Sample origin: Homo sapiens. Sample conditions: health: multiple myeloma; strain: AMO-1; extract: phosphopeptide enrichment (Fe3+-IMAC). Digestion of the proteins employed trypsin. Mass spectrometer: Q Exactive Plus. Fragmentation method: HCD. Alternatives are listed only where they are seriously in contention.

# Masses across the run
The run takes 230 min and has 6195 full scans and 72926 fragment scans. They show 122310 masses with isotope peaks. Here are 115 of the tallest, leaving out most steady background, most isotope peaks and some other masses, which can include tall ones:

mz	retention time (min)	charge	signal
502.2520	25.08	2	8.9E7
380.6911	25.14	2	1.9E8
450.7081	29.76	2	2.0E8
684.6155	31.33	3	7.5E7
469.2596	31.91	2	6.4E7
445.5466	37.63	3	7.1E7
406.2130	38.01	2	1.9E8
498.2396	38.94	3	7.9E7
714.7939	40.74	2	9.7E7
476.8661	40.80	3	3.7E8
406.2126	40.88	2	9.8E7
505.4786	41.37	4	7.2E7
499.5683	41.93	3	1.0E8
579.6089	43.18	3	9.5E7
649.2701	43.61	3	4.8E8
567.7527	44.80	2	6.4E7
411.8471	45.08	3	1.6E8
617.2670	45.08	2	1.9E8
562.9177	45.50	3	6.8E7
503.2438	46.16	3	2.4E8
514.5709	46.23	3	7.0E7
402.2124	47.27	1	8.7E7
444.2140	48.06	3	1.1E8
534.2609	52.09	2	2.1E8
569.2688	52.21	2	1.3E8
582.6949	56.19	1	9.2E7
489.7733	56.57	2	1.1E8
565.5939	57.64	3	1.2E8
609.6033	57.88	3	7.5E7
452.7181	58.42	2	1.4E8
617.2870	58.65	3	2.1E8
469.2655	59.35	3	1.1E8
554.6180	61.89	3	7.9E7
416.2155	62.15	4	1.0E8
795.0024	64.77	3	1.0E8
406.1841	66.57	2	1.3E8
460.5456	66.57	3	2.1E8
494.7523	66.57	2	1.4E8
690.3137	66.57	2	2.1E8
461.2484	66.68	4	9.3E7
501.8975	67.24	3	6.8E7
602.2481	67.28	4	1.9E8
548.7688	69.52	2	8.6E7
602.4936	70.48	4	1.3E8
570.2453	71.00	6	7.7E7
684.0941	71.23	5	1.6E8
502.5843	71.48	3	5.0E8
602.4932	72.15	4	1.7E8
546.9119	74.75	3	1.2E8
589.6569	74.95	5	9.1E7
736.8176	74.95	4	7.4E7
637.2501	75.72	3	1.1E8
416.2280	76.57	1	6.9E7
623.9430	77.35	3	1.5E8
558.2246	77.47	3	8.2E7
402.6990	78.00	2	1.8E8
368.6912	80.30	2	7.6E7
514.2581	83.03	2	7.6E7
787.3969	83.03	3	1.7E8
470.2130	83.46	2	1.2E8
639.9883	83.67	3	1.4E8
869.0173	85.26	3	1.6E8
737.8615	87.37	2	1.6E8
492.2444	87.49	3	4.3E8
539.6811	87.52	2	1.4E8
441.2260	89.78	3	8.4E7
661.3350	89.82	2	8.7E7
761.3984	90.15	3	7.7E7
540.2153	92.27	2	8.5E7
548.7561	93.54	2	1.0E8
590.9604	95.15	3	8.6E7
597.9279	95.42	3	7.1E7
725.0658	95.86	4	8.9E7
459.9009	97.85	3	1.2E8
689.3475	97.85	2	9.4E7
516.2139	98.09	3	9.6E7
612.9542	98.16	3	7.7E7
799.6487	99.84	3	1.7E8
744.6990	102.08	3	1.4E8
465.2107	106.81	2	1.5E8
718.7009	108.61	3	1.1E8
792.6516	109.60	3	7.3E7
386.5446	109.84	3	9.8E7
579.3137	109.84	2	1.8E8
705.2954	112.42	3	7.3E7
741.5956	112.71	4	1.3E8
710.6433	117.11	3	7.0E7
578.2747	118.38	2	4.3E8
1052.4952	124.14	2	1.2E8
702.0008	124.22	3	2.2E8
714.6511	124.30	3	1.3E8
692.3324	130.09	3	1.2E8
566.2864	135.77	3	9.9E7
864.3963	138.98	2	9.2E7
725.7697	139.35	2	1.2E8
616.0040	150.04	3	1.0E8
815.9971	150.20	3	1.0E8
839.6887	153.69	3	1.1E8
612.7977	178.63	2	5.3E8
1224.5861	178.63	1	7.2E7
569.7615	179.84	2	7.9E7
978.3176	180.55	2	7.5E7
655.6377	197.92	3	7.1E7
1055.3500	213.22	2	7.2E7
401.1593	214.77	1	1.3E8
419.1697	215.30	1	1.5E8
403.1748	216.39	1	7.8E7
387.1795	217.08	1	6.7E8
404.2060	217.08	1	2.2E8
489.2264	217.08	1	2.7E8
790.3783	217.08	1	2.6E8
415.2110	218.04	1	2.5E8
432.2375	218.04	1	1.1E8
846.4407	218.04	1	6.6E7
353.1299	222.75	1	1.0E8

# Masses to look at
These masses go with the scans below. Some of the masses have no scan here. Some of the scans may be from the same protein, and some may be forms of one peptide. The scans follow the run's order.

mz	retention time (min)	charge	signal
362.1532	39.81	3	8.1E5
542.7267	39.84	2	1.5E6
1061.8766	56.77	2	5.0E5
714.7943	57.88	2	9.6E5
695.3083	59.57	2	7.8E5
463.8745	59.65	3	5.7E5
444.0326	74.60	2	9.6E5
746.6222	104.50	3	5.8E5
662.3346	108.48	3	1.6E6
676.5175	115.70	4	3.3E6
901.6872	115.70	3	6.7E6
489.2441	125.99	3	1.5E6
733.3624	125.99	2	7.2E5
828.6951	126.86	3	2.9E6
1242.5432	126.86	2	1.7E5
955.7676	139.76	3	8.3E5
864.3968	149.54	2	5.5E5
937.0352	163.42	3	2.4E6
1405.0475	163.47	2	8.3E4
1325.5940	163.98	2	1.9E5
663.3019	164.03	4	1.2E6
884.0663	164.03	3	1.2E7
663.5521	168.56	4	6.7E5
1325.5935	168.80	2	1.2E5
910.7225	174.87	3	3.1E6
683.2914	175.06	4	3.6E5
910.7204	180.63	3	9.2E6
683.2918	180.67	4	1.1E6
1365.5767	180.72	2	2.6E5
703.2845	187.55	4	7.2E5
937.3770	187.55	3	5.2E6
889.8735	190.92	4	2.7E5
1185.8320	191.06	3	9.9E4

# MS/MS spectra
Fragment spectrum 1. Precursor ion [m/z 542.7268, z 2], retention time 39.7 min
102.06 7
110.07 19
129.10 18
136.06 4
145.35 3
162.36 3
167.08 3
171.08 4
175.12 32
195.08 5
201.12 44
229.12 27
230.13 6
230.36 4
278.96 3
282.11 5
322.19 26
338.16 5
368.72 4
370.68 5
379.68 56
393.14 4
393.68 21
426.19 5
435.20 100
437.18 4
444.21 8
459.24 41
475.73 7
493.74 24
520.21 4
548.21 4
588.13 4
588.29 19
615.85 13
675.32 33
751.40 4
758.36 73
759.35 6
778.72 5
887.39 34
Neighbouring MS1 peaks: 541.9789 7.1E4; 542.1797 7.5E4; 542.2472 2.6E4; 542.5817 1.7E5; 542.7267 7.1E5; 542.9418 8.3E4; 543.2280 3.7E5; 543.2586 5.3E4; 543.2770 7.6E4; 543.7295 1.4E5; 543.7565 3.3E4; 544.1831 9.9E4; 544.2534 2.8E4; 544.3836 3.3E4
Rank 1: VET(+79.97)SEHFR
Match confidence: near certain, 99%
Source protein: Lamina-associated polypeptide 2, isoforms beta/gamma (TMPO, P42167)
Fragment assignments: E immonium (102.06); H immonium (110.07); y1 (175.12); a2 (201.12); b2 (229.12); y2 (322.19); y5 2+ (338.16); y6-H3PO4 2+ (379.68); y7-H3PO4 2+ (444.21); y3 (459.24); precursor-H3PO4 2+ (493.74); y4 (588.29); y5 (675.32); y6-H3PO4 (758.36); y7-H3PO4 (887.39)

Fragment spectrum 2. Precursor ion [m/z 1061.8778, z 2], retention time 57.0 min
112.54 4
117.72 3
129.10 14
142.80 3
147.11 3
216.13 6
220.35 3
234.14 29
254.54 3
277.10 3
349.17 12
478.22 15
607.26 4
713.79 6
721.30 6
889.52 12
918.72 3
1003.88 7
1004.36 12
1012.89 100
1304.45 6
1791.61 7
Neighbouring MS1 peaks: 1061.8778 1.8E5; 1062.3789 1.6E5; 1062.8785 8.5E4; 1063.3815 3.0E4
Rank 1: (-17.03)-QNGSNDS(+79.97)DRYSDNEEDSK
Match confidence: toss-up, 50%
Runners-up: (-17.03)-QNGSNDSDRYS(+79.97)DNEEDSK (long shot, 35%); anything else (long shot, 15%)
Source protein: Lamina-associated polypeptide 2, isoforms beta/gamma (TMPO, P42167)
Fragment assignments for the leading candidate: y1-H2O (129.10); y1 (147.11); y2-H2O (216.13); y2 (234.14); y3 (349.17); y4 (478.22); y5 (607.26); y12-H3PO4 2+ (713.79); y6 (721.30); precursor-H3PO4 2+ (1012.89)

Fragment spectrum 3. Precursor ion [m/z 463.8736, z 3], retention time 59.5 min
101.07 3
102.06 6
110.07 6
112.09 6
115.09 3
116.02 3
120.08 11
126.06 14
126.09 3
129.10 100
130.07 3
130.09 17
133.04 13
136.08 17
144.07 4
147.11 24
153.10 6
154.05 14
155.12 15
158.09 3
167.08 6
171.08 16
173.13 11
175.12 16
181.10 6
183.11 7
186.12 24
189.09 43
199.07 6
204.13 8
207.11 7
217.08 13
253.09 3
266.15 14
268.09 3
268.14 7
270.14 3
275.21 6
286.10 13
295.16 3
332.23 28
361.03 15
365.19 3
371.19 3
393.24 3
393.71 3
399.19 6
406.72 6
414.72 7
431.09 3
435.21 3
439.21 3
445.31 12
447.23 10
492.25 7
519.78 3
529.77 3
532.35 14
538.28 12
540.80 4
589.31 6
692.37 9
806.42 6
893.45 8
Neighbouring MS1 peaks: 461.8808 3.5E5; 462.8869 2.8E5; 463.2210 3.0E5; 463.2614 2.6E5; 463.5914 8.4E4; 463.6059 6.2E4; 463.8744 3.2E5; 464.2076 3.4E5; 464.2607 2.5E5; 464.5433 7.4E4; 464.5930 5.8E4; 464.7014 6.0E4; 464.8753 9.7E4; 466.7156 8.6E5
Rank 1: SES(+79.97)LSNC(+57.02)SIGKK
Match confidence: near certain, 98%
Source protein: Ankyrin repeat and SAM domain-containing protein 1A (ANKS1A, Q92625)
Fragment assignments: E immonium (102.06); y1-H2O (129.10); y1-NH3 (130.09); C(cam) immonium (133.04); y1 (147.11); a2 (189.09); b2-H2O (199.07); b2 (217.08); y2 (275.21); b3-H3PO4 (286.10); y3 (332.23); b4-H3PO4 (399.19); y4 (445.31); y8 2+ (447.23); y5 (532.35); y10-H3PO4 2+ (538.28); y6 (692.37); y7 (806.42); y8 (893.45)

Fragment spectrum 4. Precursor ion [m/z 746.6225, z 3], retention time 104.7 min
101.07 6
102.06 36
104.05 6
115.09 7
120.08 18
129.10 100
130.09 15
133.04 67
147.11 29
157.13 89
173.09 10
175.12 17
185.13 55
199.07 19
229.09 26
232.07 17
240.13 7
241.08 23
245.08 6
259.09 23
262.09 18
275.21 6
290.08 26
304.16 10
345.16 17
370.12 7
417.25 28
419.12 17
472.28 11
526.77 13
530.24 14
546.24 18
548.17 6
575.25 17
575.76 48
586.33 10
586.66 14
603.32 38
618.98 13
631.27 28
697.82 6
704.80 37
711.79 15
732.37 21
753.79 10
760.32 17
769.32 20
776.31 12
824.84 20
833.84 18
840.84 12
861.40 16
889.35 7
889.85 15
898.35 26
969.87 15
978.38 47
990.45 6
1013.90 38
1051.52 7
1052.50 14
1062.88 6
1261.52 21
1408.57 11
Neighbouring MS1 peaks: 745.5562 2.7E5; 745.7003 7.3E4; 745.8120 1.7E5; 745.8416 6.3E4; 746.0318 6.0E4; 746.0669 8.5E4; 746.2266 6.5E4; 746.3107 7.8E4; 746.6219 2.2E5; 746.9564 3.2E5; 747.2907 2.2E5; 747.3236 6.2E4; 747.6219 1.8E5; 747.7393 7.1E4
Rank 1: IAC(+57.02)EEEFSDS(+79.97)EEEGEGGRK
Match confidence: very likely, 95%
Source protein: Histone deacetylase 1 (HDAC1, Q13547)
Fragment assignments: E immonium (102.06); F immonium (120.08); y1-H2O (129.10); y1-NH3 (130.09); C(cam) immonium (133.04); y1 (147.11); a2 (157.13); b2 (185.13); int. AC(+57.02) (232.07); int. EE-H2O (241.08); int. EE (259.09); int. C(+57.02)E-CO (262.09); int. C(+57.02)E (290.08); b3 (345.16); y4 (417.25); int. C(+57.02)EE (419.12); y10-H3PO4 2+ (530.24); int. C(+57.02)EEE (548.17); y6 (603.32); y12-H3PO4 2+ (631.27); y13-H3PO4 2+ (704.80); y7 (732.37); y13 2+ (753.79); y14-H3PO4 2+ (769.32); y15-H3PO4 2+ (833.84); y8 (861.40); y16-H3PO4 2+ (898.35); y17-H3PO4 2+ (978.38); y9 (990.45); y18-H3PO4 2+ (1013.90); y18 2+ (1062.88); y12-H3PO4 (1261.52); y13-H3PO4 (1408.57)

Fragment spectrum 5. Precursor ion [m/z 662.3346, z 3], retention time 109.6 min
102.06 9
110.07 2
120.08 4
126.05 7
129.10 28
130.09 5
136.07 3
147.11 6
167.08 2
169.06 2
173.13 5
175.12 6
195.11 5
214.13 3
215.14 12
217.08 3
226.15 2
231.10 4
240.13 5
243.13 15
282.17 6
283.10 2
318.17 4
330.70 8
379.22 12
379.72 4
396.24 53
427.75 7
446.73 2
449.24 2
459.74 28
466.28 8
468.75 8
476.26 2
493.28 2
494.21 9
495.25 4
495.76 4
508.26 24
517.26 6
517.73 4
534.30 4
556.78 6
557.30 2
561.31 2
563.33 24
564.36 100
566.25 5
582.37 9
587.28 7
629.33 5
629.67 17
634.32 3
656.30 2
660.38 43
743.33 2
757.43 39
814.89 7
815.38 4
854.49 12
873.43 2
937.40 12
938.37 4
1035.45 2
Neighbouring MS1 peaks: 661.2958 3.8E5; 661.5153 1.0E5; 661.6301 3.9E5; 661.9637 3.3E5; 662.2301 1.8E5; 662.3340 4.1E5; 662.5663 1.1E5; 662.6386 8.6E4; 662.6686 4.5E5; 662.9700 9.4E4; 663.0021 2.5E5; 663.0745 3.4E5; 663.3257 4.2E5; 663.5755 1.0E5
Rank 1: LESTS(+79.97)PKGGPPPPPPPPPR
Match confidence: likely, 75%
Runners-up: LEST(+79.97)SPKGGPPPPPPPPPR (long shot, 15%); LES(+79.97)TSPKGGPPPPPPPPPR (long shot, 10%)
Source protein: Protein ENL (MLLT1, Q03111)
Fragment assignments for the leading candidate: E immonium (102.06); y1 (175.12); a2 (215.14); b2 (243.13); y5 2+ (282.17); y6 2+ (330.70); y7 2+ (379.22); y8 2+ (427.75); y4-NH3 (449.24); y4 (466.28); b10-H3PO4 2+ (468.75); b11-H3PO4 2+ (517.26); b10 2+ (517.73); y5 (563.33); b11 2+ (566.25); precursor-H3PO4 3+ (629.67); y6 (660.38); y7 (757.43); y8 (854.49); b9 (937.40)

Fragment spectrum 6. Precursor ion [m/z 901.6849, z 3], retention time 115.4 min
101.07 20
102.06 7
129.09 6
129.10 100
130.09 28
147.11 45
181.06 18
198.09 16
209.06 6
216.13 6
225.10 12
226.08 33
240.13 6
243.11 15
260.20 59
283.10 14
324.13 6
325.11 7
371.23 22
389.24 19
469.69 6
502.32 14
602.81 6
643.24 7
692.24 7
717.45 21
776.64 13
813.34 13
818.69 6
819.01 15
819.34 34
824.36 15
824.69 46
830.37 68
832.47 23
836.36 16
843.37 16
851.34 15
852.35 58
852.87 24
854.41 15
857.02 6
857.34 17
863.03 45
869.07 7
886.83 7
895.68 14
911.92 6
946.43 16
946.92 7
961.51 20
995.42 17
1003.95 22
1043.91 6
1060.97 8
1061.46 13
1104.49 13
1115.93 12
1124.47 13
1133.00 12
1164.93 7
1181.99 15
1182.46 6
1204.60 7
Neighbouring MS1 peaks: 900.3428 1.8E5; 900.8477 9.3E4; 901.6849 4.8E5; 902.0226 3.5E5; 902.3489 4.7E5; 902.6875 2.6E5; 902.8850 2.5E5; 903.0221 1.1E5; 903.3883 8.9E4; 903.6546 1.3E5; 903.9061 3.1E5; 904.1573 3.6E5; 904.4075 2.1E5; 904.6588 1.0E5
Rank 1: QNGSNDS(+79.97)DRYS(+79.97)DNEEDSKIELK
Match confidence: very likely, 95%
Source protein: Lamina-associated polypeptide 2, isoforms beta/gamma (TMPO, P42167)
Fragment assignments: a1 (101.07); E immonium (102.06); y1-H2O (129.10); y1-NH3 (130.09); y1 (147.11); b2-H2O (225.10); b2-NH3 (226.08); b2 (243.11); y2 (260.20); b3-NH3 (283.10); y3-H2O (371.23); y3 (389.24); y4 (502.32); y10 2+ (602.81); y6 (717.45); y7 (832.47); y14-H3PO4 2+ (854.41); precursor-H2O 3+ (895.68); y15-H3PO4 2+ (911.92); y8 (961.51); y16-H3PO4 2+ (995.42); y20-H3PO4 2+ (1181.99); y10 (1204.60)

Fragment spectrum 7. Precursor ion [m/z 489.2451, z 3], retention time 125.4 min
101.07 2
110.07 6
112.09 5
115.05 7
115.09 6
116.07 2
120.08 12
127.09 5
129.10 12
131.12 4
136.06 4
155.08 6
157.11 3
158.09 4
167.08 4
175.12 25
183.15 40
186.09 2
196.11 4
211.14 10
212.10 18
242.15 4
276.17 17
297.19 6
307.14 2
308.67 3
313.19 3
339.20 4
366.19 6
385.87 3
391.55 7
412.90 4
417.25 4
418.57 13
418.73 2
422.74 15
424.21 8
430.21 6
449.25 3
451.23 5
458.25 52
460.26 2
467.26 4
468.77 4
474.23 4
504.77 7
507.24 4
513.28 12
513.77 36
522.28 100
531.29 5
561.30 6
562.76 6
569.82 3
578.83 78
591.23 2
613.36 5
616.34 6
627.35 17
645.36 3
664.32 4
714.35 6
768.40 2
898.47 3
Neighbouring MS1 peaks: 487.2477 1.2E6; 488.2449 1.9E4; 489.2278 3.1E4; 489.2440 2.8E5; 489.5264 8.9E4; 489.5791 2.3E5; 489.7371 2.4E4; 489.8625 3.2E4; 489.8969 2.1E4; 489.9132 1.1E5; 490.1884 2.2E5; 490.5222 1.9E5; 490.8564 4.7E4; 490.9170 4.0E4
Rank 1: GGPLQALTRES(+79.97)TR
Match confidence: very likely, 85%
Runners-up: GGPLQALT(+79.97)RESTR (long shot, 15%)
Source protein: Lamina-associated polypeptide 2, isoforms beta/gamma (TMPO, P42167)
Fragment assignments for the leading candidate: Q immonium (101.07); R-NH3 immonium (112.09); b2 (115.05); int. GP-CO (127.09); int. GP (155.08); y1-H2O (157.11); y1-NH3 (158.09); y1 (175.12); int. PL-CO (183.15); int. PL (211.14); b3 (212.10); int. LQ (242.15); y2 (276.17); int. LQA (313.19); int. PLQ (339.20); y6-H3PO4 2+ (366.19); y7-H3PO4 2+ (422.74); y11 3+ (451.23); y8-H3PO4 2+ (458.25); y4-H3PO4 (474.23); y8 2+ (507.24); y9-H3PO4 2+ (522.28); y9-NH3 2+ (562.76); y10-H3PO4 2+ (578.83); y11-H3PO4 2+ (627.35)

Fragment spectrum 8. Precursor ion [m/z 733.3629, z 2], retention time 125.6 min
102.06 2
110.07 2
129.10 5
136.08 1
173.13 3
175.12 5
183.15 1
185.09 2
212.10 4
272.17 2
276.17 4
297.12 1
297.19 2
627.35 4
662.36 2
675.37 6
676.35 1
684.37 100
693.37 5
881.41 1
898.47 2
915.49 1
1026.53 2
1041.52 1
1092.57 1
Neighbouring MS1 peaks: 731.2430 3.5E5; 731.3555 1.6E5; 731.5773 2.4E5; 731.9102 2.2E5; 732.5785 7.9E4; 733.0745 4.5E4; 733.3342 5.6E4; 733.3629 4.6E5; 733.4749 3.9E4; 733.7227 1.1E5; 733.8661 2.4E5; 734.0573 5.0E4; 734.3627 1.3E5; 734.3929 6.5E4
Same neutral mass as scan 7, at another charge and at about the same time. The peaks in common include scan 7's b3, y1 and y2.
Rank 1: GGPLQALTRES(+79.97)TR
Match confidence: toss-up, 60%
Runners-up: GGPLQALT(+79.97)RESTR (long shot, 30%)
Source protein: Lamina-associated polypeptide 2, isoforms beta/gamma (TMPO, P42167)
Fragment assignments for the leading candidate: E immonium (102.06); y1 (175.12); b3 (212.10); y2 (276.17); y11-H3PO4 2+ (627.35); y11 2+ (676.35); precursor-H3PO4 2+ (684.37); y8-H3PO4 (915.49); b11-H3PO4 (1092.57)

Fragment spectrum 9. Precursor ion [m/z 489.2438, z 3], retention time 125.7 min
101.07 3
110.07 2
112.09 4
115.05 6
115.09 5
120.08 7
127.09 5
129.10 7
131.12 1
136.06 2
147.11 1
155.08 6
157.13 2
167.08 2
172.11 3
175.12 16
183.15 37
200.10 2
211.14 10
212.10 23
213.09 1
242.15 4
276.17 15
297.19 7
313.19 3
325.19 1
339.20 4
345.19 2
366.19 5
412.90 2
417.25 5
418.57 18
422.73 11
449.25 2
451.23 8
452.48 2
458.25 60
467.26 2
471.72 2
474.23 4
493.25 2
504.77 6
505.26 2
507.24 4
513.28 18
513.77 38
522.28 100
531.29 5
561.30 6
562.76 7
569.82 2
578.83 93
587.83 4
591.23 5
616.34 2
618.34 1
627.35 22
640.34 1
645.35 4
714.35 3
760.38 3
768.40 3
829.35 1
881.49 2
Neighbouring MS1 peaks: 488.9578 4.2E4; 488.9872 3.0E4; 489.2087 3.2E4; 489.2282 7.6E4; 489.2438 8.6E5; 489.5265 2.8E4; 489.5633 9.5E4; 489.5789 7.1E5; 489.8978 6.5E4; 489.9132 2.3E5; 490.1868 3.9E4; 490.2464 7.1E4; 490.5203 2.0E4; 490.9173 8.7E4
The same precursor as scan 7 and at about the same time. The peaks in common include scan 7's b2, b3, y1, y2, y8 2+ and y11 3+.
Rank 1: GGPLQALTRES(+79.97)TR
Match confidence: very likely, 85%
Runners-up: GGPLQALT(+79.97)RESTR (long shot, 10%)
Source protein: Lamina-associated polypeptide 2, isoforms beta/gamma (TMPO, P42167)
Fragment assignments for the leading candidate: Q immonium (101.07); R-NH3 immonium (112.09); b2 (115.05); int. GP-CO (127.09); int. GP (155.08); int. QA-CO (172.11); y1 (175.12); int. PL-CO (183.15); int. QA (200.10); int. PL (211.14); b3 (212.10); int. LQ (242.15); y2 (276.17); a4 (297.19); int. LQA (313.19); b4 (325.19); int. PLQ (339.20); y3-H3PO4 (345.19); y6-H3PO4 2+ (366.19); y7-H3PO4 2+ (422.73); y11 3+ (451.23); y8-H3PO4 2+ (458.25); y7 2+ (471.72); y4-H3PO4 (474.23); y8 2+ (507.24); y9-H3PO4 2+ (522.28); y9-NH3 2+ (562.76); y10-H3PO4 2+ (578.83); y11-H3PO4 2+ (627.35); y6 (829.35)

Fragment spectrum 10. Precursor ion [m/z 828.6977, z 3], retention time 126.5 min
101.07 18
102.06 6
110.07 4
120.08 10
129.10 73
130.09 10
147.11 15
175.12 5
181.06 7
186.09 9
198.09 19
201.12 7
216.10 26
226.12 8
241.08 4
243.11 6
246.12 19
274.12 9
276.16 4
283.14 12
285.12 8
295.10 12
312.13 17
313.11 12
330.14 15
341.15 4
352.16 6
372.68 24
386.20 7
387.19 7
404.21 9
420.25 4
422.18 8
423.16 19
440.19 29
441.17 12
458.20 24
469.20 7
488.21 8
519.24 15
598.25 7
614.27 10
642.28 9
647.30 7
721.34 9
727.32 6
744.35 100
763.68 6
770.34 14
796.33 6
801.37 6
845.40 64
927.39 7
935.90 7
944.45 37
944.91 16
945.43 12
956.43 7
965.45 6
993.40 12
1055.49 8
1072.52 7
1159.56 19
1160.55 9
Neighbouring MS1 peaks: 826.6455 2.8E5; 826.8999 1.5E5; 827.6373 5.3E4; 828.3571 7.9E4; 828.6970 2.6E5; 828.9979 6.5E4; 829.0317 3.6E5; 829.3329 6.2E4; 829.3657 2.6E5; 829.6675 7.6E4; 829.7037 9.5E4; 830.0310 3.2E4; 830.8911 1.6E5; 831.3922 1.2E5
Rank 1: QGGSQPSSFS(+79.97)PGQSQVTPQDQEK
Match confidence: likely, 75%
Runners-up: QGGSQPSS(+79.97)FSPGQSQVTPQDQEK (long shot, 20%)
Source protein: Cleavage stimulation factor subunit 2 tau variant (CSTF2T, Q9H0L4)
Fragment assignments for the leading candidate: a1 (101.07); E immonium (102.06); F immonium (120.08); y1-H2O (129.10); y1-NH3 (130.09); y1 (147.11); b2 (186.09); int. SQ-H2O (198.09); int. VT (201.12); int. SQ (216.10); int. QP (226.12); b3 (243.11); y2 (276.16); int. PGQ (283.14); b4-H2O (312.13); b4-NH3 (313.11); b4 (330.14); int. PQD (341.15); y6 2+ (372.68); y3-H2O (386.20); y3-NH3 (387.19); y3 (404.21); b5-H2O (440.19); b5-NH3 (441.17); b5 (458.20); int. PQDQ (469.20); y4 (519.24); int. PQDQE (598.25); b7 (642.28); y5 (647.30); y13 2+ (721.34); y6-NH3 (727.32); y6 (744.35); y14-NH3 2+ (796.33); y7 (845.40); y9-NH3 (1055.49); y9 (1072.52); y10 (1159.56)

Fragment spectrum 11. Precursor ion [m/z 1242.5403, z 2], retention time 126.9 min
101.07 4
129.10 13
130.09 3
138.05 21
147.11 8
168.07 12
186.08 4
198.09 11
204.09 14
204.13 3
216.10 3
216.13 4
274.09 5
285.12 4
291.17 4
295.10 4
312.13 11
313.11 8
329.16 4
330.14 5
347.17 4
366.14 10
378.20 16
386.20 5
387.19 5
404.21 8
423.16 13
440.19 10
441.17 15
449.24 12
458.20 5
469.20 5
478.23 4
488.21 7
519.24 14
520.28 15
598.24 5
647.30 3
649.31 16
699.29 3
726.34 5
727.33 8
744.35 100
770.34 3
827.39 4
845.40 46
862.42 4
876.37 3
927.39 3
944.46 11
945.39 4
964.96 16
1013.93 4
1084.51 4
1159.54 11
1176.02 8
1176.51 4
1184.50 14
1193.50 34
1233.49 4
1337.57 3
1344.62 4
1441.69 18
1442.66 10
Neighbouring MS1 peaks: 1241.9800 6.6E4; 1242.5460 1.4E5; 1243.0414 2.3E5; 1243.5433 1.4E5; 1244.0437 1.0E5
Rank 1: QGGSQPSSFS(+79.97)PGQSQVTPQDQEK
Match confidence: likely, 80%
Runners-up: QGGSQPSS(+79.97)FSPGQSQVTPQDQEK (long shot, 10%); QGGSQPS(+79.97)SFSPGQSQVTPQDQEK (long shot, 5%)
Source protein: Cleavage stimulation factor subunit 2 tau variant (CSTF2T, Q9H0L4)
Fragment assignments for the leading candidate: a1 (101.07); y1-H2O (129.10); y1-NH3 (130.09); y1 (147.11); int. SQ-H2O (198.09); int. SQ (216.10); b4-H2O (312.13); b4-NH3 (313.11); b4 (330.14); y3-H2O (386.20); y3-NH3 (387.19); y3 (404.21); b5-H2O (440.19); b5-NH3 (441.17); b5 (458.20); int. PQDQ (469.20); y4 (519.24); int. PQDQE (598.24); y5 (647.30); y6-H2O (726.34); y6-NH3 (727.33); y6 (744.35); y7-H2O (827.39); y7 (845.40); b9 (876.37); y8 (944.46); b10-H3PO4 (945.39); y18-H3PO4 2+ (964.96); y18 2+ (1013.93); y10 (1159.54); y12 (1344.62); y13 (1441.69)

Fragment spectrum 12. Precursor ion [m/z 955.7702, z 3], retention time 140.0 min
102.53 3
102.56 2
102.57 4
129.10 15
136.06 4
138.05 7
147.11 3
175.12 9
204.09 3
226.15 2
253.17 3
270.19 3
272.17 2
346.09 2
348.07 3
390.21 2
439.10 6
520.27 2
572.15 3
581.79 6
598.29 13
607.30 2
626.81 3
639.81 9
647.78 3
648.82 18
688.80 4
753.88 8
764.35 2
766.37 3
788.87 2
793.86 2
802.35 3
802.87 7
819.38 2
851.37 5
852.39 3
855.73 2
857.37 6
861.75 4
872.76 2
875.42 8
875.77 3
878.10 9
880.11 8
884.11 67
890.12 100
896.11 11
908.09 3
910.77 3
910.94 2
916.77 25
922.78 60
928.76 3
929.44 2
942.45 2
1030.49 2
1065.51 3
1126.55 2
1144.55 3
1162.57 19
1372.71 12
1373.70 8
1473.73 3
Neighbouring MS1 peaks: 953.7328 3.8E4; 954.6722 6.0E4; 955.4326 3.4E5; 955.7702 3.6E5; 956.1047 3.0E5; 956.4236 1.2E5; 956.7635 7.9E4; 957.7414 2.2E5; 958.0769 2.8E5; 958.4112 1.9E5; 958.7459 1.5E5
Rank 1: LREQGTES(+79.97)RSST(+79.97)PLPTISSSAENTR isolated at M+1
Match confidence: toss-up, 55%
Runners-up: LREQGT(+79.97)ESRSST(+79.97)PLPTISSSAENTR isolated at M+1 (long shot, 30%); anything else (long shot, 15%)
Source protein: Lamina-associated polypeptide 2, isoforms beta/gamma (TMPO, P42167)
Fragment assignments for the leading candidate: y1 (175.12); b2-NH3 (253.17); b2 (270.19); y3 (390.21); b9-H3PO4 2+ (520.27); y11 2+ (581.79); b11-H3PO4 2+ (607.30); b11-NH3 2+ (647.78); y7 (764.35); b14-H3PO4 2+ (802.87); y8 (851.37); precursor-H3PO4 3+ (922.78); y17 2+ (942.45); y10 (1065.51); b10-H3PO4 (1126.55); y11-H2O (1144.55); y11 (1162.57); y13 (1372.71)

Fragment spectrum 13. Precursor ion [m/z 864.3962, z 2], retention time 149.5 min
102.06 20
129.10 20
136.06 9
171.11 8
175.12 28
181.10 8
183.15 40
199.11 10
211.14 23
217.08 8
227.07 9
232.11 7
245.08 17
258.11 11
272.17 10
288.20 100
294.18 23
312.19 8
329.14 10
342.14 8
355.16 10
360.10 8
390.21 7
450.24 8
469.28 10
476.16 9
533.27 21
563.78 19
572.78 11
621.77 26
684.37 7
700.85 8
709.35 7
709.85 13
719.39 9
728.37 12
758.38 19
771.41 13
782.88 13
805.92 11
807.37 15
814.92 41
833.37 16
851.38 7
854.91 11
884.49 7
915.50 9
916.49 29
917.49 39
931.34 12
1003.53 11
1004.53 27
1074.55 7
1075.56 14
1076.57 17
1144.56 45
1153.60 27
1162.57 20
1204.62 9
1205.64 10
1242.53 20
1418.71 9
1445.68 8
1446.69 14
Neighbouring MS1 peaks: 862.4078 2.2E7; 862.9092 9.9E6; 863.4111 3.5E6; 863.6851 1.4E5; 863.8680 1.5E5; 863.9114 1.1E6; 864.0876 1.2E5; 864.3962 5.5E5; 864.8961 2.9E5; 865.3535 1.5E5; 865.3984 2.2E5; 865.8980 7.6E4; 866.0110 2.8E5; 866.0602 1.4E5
Rank 1: SSTPLPTIS(+79.97)SSAENTR
Match confidence: long shot, 35%
Runners-up: SSTPLPTISSS(+79.97)AENTR (long shot, 30%); SSTPLPTISS(+79.97)SAENTR (long shot, 20%); anything else (long shot, 15%)
Source protein: Lamina-associated polypeptide 2, isoforms beta/gamma (TMPO, P42167)
Fragment assignments for the leading candidate: E immonium (102.06); y1 (175.12); b3-H2O (258.11); b4-H2O (355.16); y3 (390.21); y11-H3PO4 2+ (572.78); y11 2+ (621.77); y8-H3PO4 (833.37); y11-H3PO4 (1144.56); y11 (1242.53)

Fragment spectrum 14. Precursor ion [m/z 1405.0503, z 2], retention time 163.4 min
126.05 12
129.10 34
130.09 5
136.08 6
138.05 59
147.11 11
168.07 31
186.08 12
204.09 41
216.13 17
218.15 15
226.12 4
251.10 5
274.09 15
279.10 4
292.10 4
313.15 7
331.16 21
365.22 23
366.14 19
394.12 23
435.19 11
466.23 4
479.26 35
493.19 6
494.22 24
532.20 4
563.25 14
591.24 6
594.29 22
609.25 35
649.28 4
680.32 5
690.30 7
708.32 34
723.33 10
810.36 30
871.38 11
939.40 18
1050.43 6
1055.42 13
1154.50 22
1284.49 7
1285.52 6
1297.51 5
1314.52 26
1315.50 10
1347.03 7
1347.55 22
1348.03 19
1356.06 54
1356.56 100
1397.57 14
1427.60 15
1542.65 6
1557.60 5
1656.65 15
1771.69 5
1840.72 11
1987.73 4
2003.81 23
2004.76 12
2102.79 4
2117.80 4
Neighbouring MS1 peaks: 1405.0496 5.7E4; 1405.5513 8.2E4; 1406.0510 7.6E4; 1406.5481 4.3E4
Rank 1: SKDYDVYS(+79.97)DNDIC(+57.02)SQESEDNFAK
Match confidence: near certain, 99%
Source protein: Zinc finger CCCH domain-containing protein 8 (ZC3H8, Q8N5P1)
Fragment assignments: y1-H2O (129.10); y1-NH3 (130.09); Y immonium (136.08); y1 (147.11); b2 (216.13); y2 (218.15); int. DY-CO (251.10); int. DY (279.10); b3-H2O (313.15); b3 (331.16); y3 (365.22); int. DYD (394.12); a4 (466.23); y4 (479.26); int. DYDV (493.19); b4 (494.22); b5-H2O (591.24); y5 (594.29); b5 (609.25); a6 (680.32); b6-H2O (690.30); b6 (708.32); y6 (723.33); y7 (810.36); b7 (871.38); y8 (939.40); y9-NH3 (1050.43); b9-H3PO4 (1055.42); y10 (1154.50); b11-H3PO4 (1284.49); y11-NH3 (1297.51); y11 (1314.52); precursor-H3PO4 2+ (1356.06); precursor-H3PO4 2+ isotope (1356.56); b12-H3PO4 (1397.57); y12 (1427.60); y13 (1542.65); b13-H3PO4 (1557.60); y14 (1656.65); y15 (1771.69); y16-H3PO4 (1840.72); y17-H3PO4 (2003.81); b18-H3PO4 (2117.80)

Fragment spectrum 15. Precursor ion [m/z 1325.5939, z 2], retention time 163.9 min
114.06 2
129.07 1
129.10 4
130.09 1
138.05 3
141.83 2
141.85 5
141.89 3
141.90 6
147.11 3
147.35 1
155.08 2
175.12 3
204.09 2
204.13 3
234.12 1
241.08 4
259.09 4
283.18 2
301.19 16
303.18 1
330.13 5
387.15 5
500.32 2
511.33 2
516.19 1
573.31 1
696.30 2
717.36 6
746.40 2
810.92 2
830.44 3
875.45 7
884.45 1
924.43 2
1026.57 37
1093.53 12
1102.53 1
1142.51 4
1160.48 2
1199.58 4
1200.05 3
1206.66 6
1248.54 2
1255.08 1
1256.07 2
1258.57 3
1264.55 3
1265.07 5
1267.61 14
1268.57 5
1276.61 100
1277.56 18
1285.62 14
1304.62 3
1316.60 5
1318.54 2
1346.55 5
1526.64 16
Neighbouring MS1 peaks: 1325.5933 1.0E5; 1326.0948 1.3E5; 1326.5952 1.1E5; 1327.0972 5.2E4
Rank 1: GPPDFSSDEEREPT(+79.97)PVLGSGAAAAGR
Match confidence: near certain, 99%
Source protein: Lamina-associated polypeptide 2, isoforms beta/gamma (TMPO, P42167)
Fragment assignments: int. GA (129.07); b2 (155.08); y1 (175.12); b3-H2O (234.12); int. EE-H2O (241.08); int. EE (259.09); y3 (303.18); y7 (573.31); y9 (717.36); y16-H3PO4 2+ (746.40); y17-H3PO4 2+ (810.92); y10 (830.44); y18-H3PO4 2+ (875.45); y18 2+ (924.43); y12 (1026.57); y22-H3PO4 2+ (1093.53); y22 2+ (1142.51); y14-H3PO4 (1206.66); y24 2+ (1248.54); precursor-H3PO4 2+ (1276.61); precursor-H2O 2+ (1316.60); b12 (1346.55); b14-H3PO4 (1526.64)

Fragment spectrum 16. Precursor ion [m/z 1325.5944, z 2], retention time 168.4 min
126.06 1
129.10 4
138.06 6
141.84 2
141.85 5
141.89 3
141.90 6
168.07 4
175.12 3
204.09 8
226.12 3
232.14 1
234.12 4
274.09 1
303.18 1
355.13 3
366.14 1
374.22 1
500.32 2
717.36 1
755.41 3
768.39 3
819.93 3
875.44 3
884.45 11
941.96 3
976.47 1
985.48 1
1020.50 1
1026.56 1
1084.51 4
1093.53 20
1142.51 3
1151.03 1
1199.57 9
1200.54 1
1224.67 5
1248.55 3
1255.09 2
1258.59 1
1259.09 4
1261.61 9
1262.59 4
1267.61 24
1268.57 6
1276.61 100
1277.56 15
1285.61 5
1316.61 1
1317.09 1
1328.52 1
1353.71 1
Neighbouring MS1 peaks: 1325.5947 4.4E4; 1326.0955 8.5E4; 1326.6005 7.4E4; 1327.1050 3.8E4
The same precursor as scan 15, but 5 min later. A modification may sit on another residue here, which would move the fragments between the two sites. The peaks in common include that scan's y1, y3, y9, y12, y22 2+ and y24 2+.
Rank 1: GPPDFS(+79.97)SDEEREPTPVLGSGAAAAGR
Match confidence: toss-up, 55%
Runners-up: GPPDFSS(+79.97)DEEREPTPVLGSGAAAAGR (toss-up, 40%)
Source protein: Lamina-associated polypeptide 2, isoforms beta/gamma (TMPO, P42167)
Fragment assignments for the leading candidate: y1 (175.12); y2 (232.14); b3-H2O (234.12); y3 (303.18); y4 (374.22); y9 (717.36); y16 2+ (755.41); y17 2+ (819.93); y18-H2O 2+ (875.44); y18 2+ (884.45); y19 2+ (941.96); y20-H2O 2+ (976.47); y20 2+ (985.48); y12 (1026.56); y22-H3PO4 2+ (1093.53); y22 2+ (1142.51); y23-H3PO4 2+ (1151.03); y24-H3PO4 2+ (1199.57); y14 (1224.67); y24 2+ (1248.55); precursor-H3PO4 2+ (1276.61); precursor-NH3 2+ (1317.09); y15 (1353.71)

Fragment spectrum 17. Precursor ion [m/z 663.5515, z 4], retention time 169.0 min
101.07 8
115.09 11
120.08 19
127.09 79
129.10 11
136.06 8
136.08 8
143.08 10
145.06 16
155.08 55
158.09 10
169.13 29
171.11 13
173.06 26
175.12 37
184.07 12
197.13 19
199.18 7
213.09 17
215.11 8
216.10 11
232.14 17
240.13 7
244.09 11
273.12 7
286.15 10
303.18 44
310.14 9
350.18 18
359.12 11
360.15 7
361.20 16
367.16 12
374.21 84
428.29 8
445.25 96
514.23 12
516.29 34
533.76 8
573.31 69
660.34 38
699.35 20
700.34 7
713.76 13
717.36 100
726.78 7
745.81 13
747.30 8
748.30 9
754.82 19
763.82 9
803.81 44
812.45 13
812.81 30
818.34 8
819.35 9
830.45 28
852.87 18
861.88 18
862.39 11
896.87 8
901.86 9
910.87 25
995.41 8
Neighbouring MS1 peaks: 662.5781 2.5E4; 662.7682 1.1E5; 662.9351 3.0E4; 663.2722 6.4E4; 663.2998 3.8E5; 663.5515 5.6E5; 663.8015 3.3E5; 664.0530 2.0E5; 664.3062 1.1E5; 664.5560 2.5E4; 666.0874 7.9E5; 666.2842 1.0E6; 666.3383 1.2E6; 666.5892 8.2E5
Rank 1: GPPDFSS(+79.97)DEEREPTPVLGSGAAAAGR isolated at M+1
Match confidence: toss-up, 45%
Runners-up: GPPDFS(+79.97)SDEEREPTPVLGSGAAAAGR isolated at M+1 (long shot, 35%); GPPDFSSDEEREPT(+79.97)PVLGSGAAAAGR isolated at M+1 (long shot, 20%)
Source protein: Lamina-associated polypeptide 2, isoforms beta/gamma (TMPO, P42167)
Fragment assignments for the leading candidate: int. AA-CO (115.09); F immonium (120.08); a2 (127.09); int. AA (143.08); int. GS (145.06); b2 (155.08); y1-NH3 (158.09); int. PV-CO (169.13); int. LG (171.11); y1 (175.12); int. PV (197.13); int. PD (213.09); y2-NH3 (215.11); int. SGA (216.10); y2 (232.14); int. GSGA (273.12); y3-NH3 (286.15); y3 (303.18); int. PPD (310.14); y9-H2O 2+ (350.18); int. PDF (360.15); b4 (367.16); y4 (374.21); y5 (445.25); b5 (514.23); y6 (516.29); y7 (573.31); y8 (660.34); y9-H2O (699.35); y9-NH3 (700.34); b12 2+ (713.76); y9 (717.36); b14-H3PO4 2+ (763.82); b14-H2O 2+ (803.81); b14 2+ (812.81); y10 (830.45); b16-H3PO4 2+ (861.88); b16-H2O 2+ (901.86); b16 2+ (910.87)

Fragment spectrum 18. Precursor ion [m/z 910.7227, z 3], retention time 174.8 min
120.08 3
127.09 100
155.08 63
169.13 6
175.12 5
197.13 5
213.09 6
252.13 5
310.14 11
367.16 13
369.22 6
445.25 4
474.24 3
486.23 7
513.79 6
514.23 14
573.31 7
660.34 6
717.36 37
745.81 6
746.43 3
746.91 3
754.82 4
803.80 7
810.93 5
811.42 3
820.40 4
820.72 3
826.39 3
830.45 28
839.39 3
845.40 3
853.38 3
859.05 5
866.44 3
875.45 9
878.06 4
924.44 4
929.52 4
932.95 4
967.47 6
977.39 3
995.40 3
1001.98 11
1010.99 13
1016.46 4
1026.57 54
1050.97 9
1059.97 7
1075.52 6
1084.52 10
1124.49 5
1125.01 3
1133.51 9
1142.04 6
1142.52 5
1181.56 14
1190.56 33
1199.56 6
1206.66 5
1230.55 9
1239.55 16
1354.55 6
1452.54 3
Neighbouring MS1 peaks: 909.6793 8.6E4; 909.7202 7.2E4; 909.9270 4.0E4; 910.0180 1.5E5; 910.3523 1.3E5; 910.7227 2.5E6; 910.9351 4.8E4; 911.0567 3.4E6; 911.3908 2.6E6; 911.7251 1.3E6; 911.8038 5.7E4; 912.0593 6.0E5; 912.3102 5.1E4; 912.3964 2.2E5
Against scan 15, the neutral mass is about 79.97 Da heavier. Shared peaks include that scan's b2, y1, y7, y9, y10, y12 and y18 2+.
Rank 1: GPPDFSS(+79.97)DEEREPT(+79.97)PVLGSGAAAAGR
Match confidence: very likely, 90%
Runners-up: GPPDFS(+79.97)SDEEREPT(+79.97)PVLGSGAAAAGR (long shot, 5%)
Source protein: Lamina-associated polypeptide 2, isoforms beta/gamma (TMPO, P42167)
Fragment assignments for the leading candidate: F immonium (120.08); a2 (127.09); b2 (155.08); int. PV-CO (169.13); y1 (175.12); int. PV (197.13); int. PD (213.09); b3 (252.13); int. PPD (310.14); b4 (367.16); y5 (445.25); a5 (486.23); y12 2+ (513.79); b5 (514.23); y7 (573.31); y8 (660.34); y9 (717.36); b14-H3PO4 2+ (803.80); y17-H3PO4 2+ (810.93); y10 (830.45); y18-H3PO4 2+ (875.45); precursor-H3PO4 3+ (878.06); y18 2+ (924.44); y11 (929.52); y19-H3PO4 2+ (932.95); y20-H3PO4 2+ (1016.46); y12 (1026.57); y21-H3PO4 2+ (1059.97); y22-H3PO4 2+ (1133.51); y13-NH3 (1190.56); y14-H3PO4 (1206.66); y24-H3PO4 2+ (1239.55)

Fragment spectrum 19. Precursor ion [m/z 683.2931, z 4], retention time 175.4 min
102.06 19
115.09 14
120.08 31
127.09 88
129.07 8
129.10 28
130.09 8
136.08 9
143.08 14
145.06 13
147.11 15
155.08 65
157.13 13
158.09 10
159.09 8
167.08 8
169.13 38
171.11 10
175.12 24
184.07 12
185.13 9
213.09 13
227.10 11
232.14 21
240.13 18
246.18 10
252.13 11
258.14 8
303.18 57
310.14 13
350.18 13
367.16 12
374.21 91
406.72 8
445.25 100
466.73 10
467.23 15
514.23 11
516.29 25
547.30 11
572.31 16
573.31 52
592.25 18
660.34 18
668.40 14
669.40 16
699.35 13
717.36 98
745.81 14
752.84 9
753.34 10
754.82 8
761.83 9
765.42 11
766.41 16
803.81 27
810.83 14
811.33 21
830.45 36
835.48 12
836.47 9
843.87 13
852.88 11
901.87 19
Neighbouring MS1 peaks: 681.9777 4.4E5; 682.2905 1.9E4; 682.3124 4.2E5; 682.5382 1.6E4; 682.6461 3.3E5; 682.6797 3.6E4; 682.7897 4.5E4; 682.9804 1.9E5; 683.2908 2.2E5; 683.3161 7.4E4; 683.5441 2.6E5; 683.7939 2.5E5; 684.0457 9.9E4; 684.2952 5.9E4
Rank 1: GPPDFS(+79.97)SDEEREPT(+79.97)PVLGSGAAAAGR
Match confidence: toss-up, 40%
Runners-up: GPPDFSS(+79.97)DEEREPT(+79.97)PVLGSGAAAAGR (toss-up, 40%); GPPDFS(+79.97)S(+79.97)DEEREPTPVLGSGAAAAGR (long shot, 15%)
Source protein: Lamina-associated polypeptide 2, isoforms beta/gamma (TMPO, P42167)
Fragment assignments for the leading candidate: E immonium (102.06); int. AA-CO (115.09); F immonium (120.08); a2 (127.09); int. GA (129.07); int. AA (143.08); int. GS (145.06); b2 (155.08); y1-NH3 (158.09); int. LG (171.11); y1 (175.12); int. PD (213.09); int. EP (227.10); y2 (232.14); int. LGS-H2O (240.13); b3 (252.13); int. LGS (258.14); y3 (303.18); int. PPD (310.14); y9-H2O 2+ (350.18); b4 (367.16); y4 (374.21); y10-H2O 2+ (406.72); y5 (445.25); b5 (514.23); y6 (516.29); y7 (573.31); y8 (660.34); y9-H2O (699.35); y9 (717.36); b14-H3PO4 2+ (803.81); y10 (830.45); b16-H3PO4 2+ (901.87)

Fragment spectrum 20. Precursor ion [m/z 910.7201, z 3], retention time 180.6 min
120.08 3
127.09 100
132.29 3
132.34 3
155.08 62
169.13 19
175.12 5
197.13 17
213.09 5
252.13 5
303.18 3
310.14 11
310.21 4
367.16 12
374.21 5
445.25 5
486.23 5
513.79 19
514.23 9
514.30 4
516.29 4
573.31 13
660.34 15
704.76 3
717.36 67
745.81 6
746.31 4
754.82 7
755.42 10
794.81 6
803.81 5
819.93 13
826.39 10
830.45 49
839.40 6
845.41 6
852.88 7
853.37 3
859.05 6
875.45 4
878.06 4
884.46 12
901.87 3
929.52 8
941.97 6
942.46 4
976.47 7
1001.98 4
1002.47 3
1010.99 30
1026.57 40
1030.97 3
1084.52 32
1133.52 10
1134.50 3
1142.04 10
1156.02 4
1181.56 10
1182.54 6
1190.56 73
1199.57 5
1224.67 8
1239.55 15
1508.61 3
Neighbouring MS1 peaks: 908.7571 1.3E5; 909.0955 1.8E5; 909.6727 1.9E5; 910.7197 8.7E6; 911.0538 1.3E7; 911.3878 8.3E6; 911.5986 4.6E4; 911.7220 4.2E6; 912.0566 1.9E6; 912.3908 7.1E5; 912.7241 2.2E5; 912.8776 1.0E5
The same precursor as scan 18, but 6 min later. A modification may sit on another residue here, which would move the fragments between the two sites. The peaks in common include scan 18's y5, y7, y8, y9, y10, y11, y12 and y12 2+.
Rank 1: GPPDFS(+79.97)S(+79.97)DEEREPTPVLGSGAAAAGR
Match confidence: near certain, 99%
Source protein: Lamina-associated polypeptide 2, isoforms beta/gamma (TMPO, P42167)
Fragment assignments: F immonium (120.08); a2 (127.09); b2 (155.08); int. PV-CO (169.13); y1 (175.12); int. PV (197.13); int. PD (213.09); b3 (252.13); y3 (303.18); int. PPD (310.14); int. PVL (310.21); b4 (367.16); y4 (374.21); y5 (445.25); a5 (486.23); y12 2+ (513.79); b5 (514.23); y6 (516.29); y7 (573.31); y8 (660.34); b12-H3PO4 2+ (704.76); y9 (717.36); y16 2+ (755.42); b14-H3PO4 2+ (803.81); y17 2+ (819.93); y10 (830.45); y18-H2O 2+ (875.45); precursor-H3PO4 3+ (878.06); y18 2+ (884.46); b16-H3PO4 2+ (901.87); y11 (929.52); y19 2+ (941.97); y20-H3PO4 2+ (976.47); y12 (1026.57); y14 (1224.67); y24-H3PO4 2+ (1239.55)

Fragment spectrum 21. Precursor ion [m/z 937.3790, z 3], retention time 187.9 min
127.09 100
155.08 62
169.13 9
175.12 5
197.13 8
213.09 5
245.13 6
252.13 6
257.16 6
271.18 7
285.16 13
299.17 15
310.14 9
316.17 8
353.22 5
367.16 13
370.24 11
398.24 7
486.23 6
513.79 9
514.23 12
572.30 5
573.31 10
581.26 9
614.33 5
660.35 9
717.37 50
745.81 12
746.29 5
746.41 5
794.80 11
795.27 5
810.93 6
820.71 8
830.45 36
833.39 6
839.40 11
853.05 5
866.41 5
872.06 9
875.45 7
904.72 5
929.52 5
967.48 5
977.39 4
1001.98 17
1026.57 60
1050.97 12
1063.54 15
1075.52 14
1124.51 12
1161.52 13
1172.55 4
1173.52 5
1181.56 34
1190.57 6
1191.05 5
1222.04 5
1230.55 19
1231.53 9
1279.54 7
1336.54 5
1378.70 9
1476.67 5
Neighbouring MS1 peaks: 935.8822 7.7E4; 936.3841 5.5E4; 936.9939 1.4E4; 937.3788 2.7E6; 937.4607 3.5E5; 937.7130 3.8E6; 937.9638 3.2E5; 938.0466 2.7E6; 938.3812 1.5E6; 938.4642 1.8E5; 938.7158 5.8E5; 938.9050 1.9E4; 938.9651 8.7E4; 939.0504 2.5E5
Compared with scan 18, the neutral mass is about 79.97 Da heavier. Shared peaks include scan 18's y1, y7, y8, y9, y10, y11, y12 and y12 2+.
Rank 1: GPPDFS(+79.97)S(+79.97)DEEREPT(+79.97)PVLGSGAAAAGR
Match confidence: very likely, 95%
Source protein: Lamina-associated polypeptide 2, isoforms beta/gamma (TMPO, P42167)
Fragment assignments: a2 (127.09); b2 (155.08); int. PV-CO (169.13); y1 (175.12); int. PV (197.13); int. PD (213.09); b3 (252.13); int. AAAA (285.16); int. PPD (310.14); b4 (367.16); a5 (486.23); y12 2+ (513.79); b5 (514.23); y7 (573.31); y8 (660.35); y9 (717.37); y16-H3PO4 2+ (746.41); y17-H3PO4 2+ (810.93); y10 (830.45); y18-H3PO4 2+ (875.45); precursor-H3PO4 3+ (904.72); y11 (929.52); y12 (1026.57); y13-NH3 (1190.57); y24-H3PO4 2+ (1279.54)

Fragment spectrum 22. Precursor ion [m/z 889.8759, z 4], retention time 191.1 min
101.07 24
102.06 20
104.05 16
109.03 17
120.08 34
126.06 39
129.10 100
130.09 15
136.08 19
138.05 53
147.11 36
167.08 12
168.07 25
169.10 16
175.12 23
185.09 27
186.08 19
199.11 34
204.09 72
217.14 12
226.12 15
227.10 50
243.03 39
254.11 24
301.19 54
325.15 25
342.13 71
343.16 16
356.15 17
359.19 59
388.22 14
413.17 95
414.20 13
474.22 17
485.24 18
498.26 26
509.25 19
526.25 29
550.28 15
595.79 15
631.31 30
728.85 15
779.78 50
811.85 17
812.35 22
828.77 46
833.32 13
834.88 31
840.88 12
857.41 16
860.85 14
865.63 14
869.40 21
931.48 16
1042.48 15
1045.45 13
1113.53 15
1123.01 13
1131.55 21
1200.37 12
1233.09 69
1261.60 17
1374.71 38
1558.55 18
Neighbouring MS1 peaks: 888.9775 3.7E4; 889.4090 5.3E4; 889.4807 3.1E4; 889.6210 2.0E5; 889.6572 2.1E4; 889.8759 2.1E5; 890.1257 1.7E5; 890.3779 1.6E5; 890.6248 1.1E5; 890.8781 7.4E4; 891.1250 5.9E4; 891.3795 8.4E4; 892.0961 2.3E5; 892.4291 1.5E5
Rank 1: MLPHAPGVQMQAIPEDAIPEES(+79.97)GDEDEDDPDK isolated at M+1
Match confidence: very likely, 90%
Source protein: Histone deacetylase 1 (HDAC1, Q13547)
Fragment assignments: Q immonium (101.07); E immonium (102.06); M immonium (104.05); y1-H2O (129.10); y1-NH3 (130.09); y1 (147.11); a2 (217.14); int. APG (226.12); int. PED (342.13); int. PEE (356.15); y3 (359.19); int. PEDA (413.17); y4 (474.22); int. PEDAI (526.25); b5 (550.28); b11 2+ (595.79); b12 2+ (631.31); y14-H3PO4 2+ (779.78); y14 2+ (828.77); y7 (833.32); b9 (931.48); b12 (1261.60); b13 (1374.71); y14-H3PO4 (1558.55)

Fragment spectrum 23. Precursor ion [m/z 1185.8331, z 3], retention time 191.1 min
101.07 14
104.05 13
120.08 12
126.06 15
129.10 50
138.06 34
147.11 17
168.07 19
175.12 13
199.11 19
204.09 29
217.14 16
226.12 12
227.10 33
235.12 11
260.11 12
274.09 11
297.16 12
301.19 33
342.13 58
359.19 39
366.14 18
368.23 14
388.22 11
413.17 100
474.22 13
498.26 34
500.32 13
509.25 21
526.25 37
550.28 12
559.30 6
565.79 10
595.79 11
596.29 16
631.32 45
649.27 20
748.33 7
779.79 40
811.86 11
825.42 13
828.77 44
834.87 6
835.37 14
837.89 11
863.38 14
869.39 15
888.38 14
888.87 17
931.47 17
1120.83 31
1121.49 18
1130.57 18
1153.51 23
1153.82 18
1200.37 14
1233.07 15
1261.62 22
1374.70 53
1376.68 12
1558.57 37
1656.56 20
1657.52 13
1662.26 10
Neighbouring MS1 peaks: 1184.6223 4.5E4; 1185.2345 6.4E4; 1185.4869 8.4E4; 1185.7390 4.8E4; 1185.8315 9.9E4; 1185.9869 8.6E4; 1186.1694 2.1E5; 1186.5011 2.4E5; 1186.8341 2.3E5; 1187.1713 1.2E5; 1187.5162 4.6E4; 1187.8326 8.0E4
Rank 1: MLPHAPGVQMQAIPEDAIPEES(+79.97)GDEDEDDPDK
Match confidence: very likely, 90%
Source protein: Histone deacetylase 1 (HDAC1, Q13547)
Fragment assignments: Q immonium (101.07); M immonium (104.05); y1-H2O (129.10); y1 (147.11); a2 (217.14); int. APG (226.12); int. PED (342.13); y3 (359.19); int. PEDA (413.17); y4 (474.22); int. PEDAI (526.25); b5 (550.28); int. PHAPGV (559.30); b11 2+ (595.79); b11 2+ isotope (596.29); b12 2+ (631.32); y14-H3PO4 2+ (779.79); y14 2+ (828.77); b9 (931.47); b12 (1261.62); b13 (1374.70); y14-H3PO4 (1558.57); y14 (1656.56)

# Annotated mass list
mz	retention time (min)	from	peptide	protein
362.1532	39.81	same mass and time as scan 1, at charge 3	VET(+79.97)SEHFR	TMPO
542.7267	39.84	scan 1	VET(+79.97)SEHFR	TMPO
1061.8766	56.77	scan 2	(-17.03)-QNGSNDS(+79.97)DRYSDNEEDSK (site uncertain)	TMPO
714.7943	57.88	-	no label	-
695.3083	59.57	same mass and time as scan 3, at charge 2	SES(+79.97)LSNC(+57.02)SIGKK	ANKS1A
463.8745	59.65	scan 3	SES(+79.97)LSNC(+57.02)SIGKK	ANKS1A
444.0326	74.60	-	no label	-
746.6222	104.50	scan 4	IAC(+57.02)EEEFSDS(+79.97)EEEGEGGRK	HDAC1
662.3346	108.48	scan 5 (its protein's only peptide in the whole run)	LESTS(+79.97)PKGGPPPPPPPPPR (site uncertain)	MLLT1 (rests on one peptide)
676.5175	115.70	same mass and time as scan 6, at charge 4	QNGSNDS(+79.97)DRYS(+79.97)DNEEDSKIELK	TMPO
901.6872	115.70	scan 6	QNGSNDS(+79.97)DRYS(+79.97)DNEEDSKIELK	TMPO
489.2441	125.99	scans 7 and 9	GGPLQALTRES(+79.97)TR (site uncertain)	TMPO
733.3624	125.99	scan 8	GGPLQALTRES(+79.97)TR (site uncertain)	TMPO
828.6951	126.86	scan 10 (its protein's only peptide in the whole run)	QGGSQPSSFS(+79.97)PGQSQVTPQDQEK (site uncertain)	CSTF2T (rests on one peptide)
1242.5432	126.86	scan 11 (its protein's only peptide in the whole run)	QGGSQPSSFS(+79.97)PGQSQVTPQDQEK (site uncertain)	CSTF2T (rests on one peptide)
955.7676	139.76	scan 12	LREQGTES(+79.97)RSST(+79.97)PLPTISSSAENTR isolated at M+1 (site uncertain)	TMPO
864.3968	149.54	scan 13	SSTPLPTIS(+79.97)SSAENTR (site uncertain)	TMPO
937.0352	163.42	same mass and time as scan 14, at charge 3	SKDYDVYS(+79.97)DNDIC(+57.02)SQESEDNFAK	ZC3H8
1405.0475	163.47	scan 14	SKDYDVYS(+79.97)DNDIC(+57.02)SQESEDNFAK	ZC3H8
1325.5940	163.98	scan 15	GPPDFSSDEEREPT(+79.97)PVLGSGAAAAGR	TMPO
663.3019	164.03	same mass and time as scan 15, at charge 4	GPPDFSSDEEREPT(+79.97)PVLGSGAAAAGR	TMPO
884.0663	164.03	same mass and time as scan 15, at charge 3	GPPDFSSDEEREPT(+79.97)PVLGSGAAAAGR	TMPO
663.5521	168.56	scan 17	GPPDFSS(+79.97)DEEREPTPVLGSGAAAAGR isolated at M+1 (site uncertain)	TMPO
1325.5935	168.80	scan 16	GPPDFS(+79.97)SDEEREPTPVLGSGAAAAGR (site uncertain)	TMPO
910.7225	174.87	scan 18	GPPDFSS(+79.97)DEEREPT(+79.97)PVLGSGAAAAGR (site uncertain)	TMPO
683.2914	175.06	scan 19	GPPDFS(+79.97)SDEEREPT(+79.97)PVLGSGAAAAGR (site uncertain)	TMPO
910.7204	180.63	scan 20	GPPDFS(+79.97)S(+79.97)DEEREPTPVLGSGAAAAGR	TMPO
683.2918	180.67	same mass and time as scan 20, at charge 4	GPPDFS(+79.97)S(+79.97)DEEREPTPVLGSGAAAAGR	TMPO
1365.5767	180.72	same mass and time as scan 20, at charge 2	GPPDFS(+79.97)S(+79.97)DEEREPTPVLGSGAAAAGR	TMPO
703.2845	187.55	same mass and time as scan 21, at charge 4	GPPDFS(+79.97)S(+79.97)DEEREPT(+79.97)PVLGSGAAAAGR	TMPO
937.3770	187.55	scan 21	GPPDFS(+79.97)S(+79.97)DEEREPT(+79.97)PVLGSGAAAAGR	TMPO
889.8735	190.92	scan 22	MLPHAPGVQMQAIPEDAIPEES(+79.97)GDEDEDDPDK isolated at M+1	HDAC1
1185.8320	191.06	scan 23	MLPHAPGVQMQAIPEDAIPEES(+79.97)GDEDEDDPDK	HDAC1

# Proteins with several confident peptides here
- Scans 1, 2, 6, 7, 8, 9, 12, 13, 15, 16, 17, 18, 19, 20 and 21: 7 peptides of Lamina-associated polypeptide 2, isoforms beta/gamma (TMPO, P42167). These scans cover residues 61-86, 149-195, 240-252 and 262-269 of its 454 residues.
- Scans 4, 22 and 23: 2 peptides of Histone deacetylase 1 (HDAC1, Q13547). These scans cover residues 372-403 and 414-432 of its 482 residues.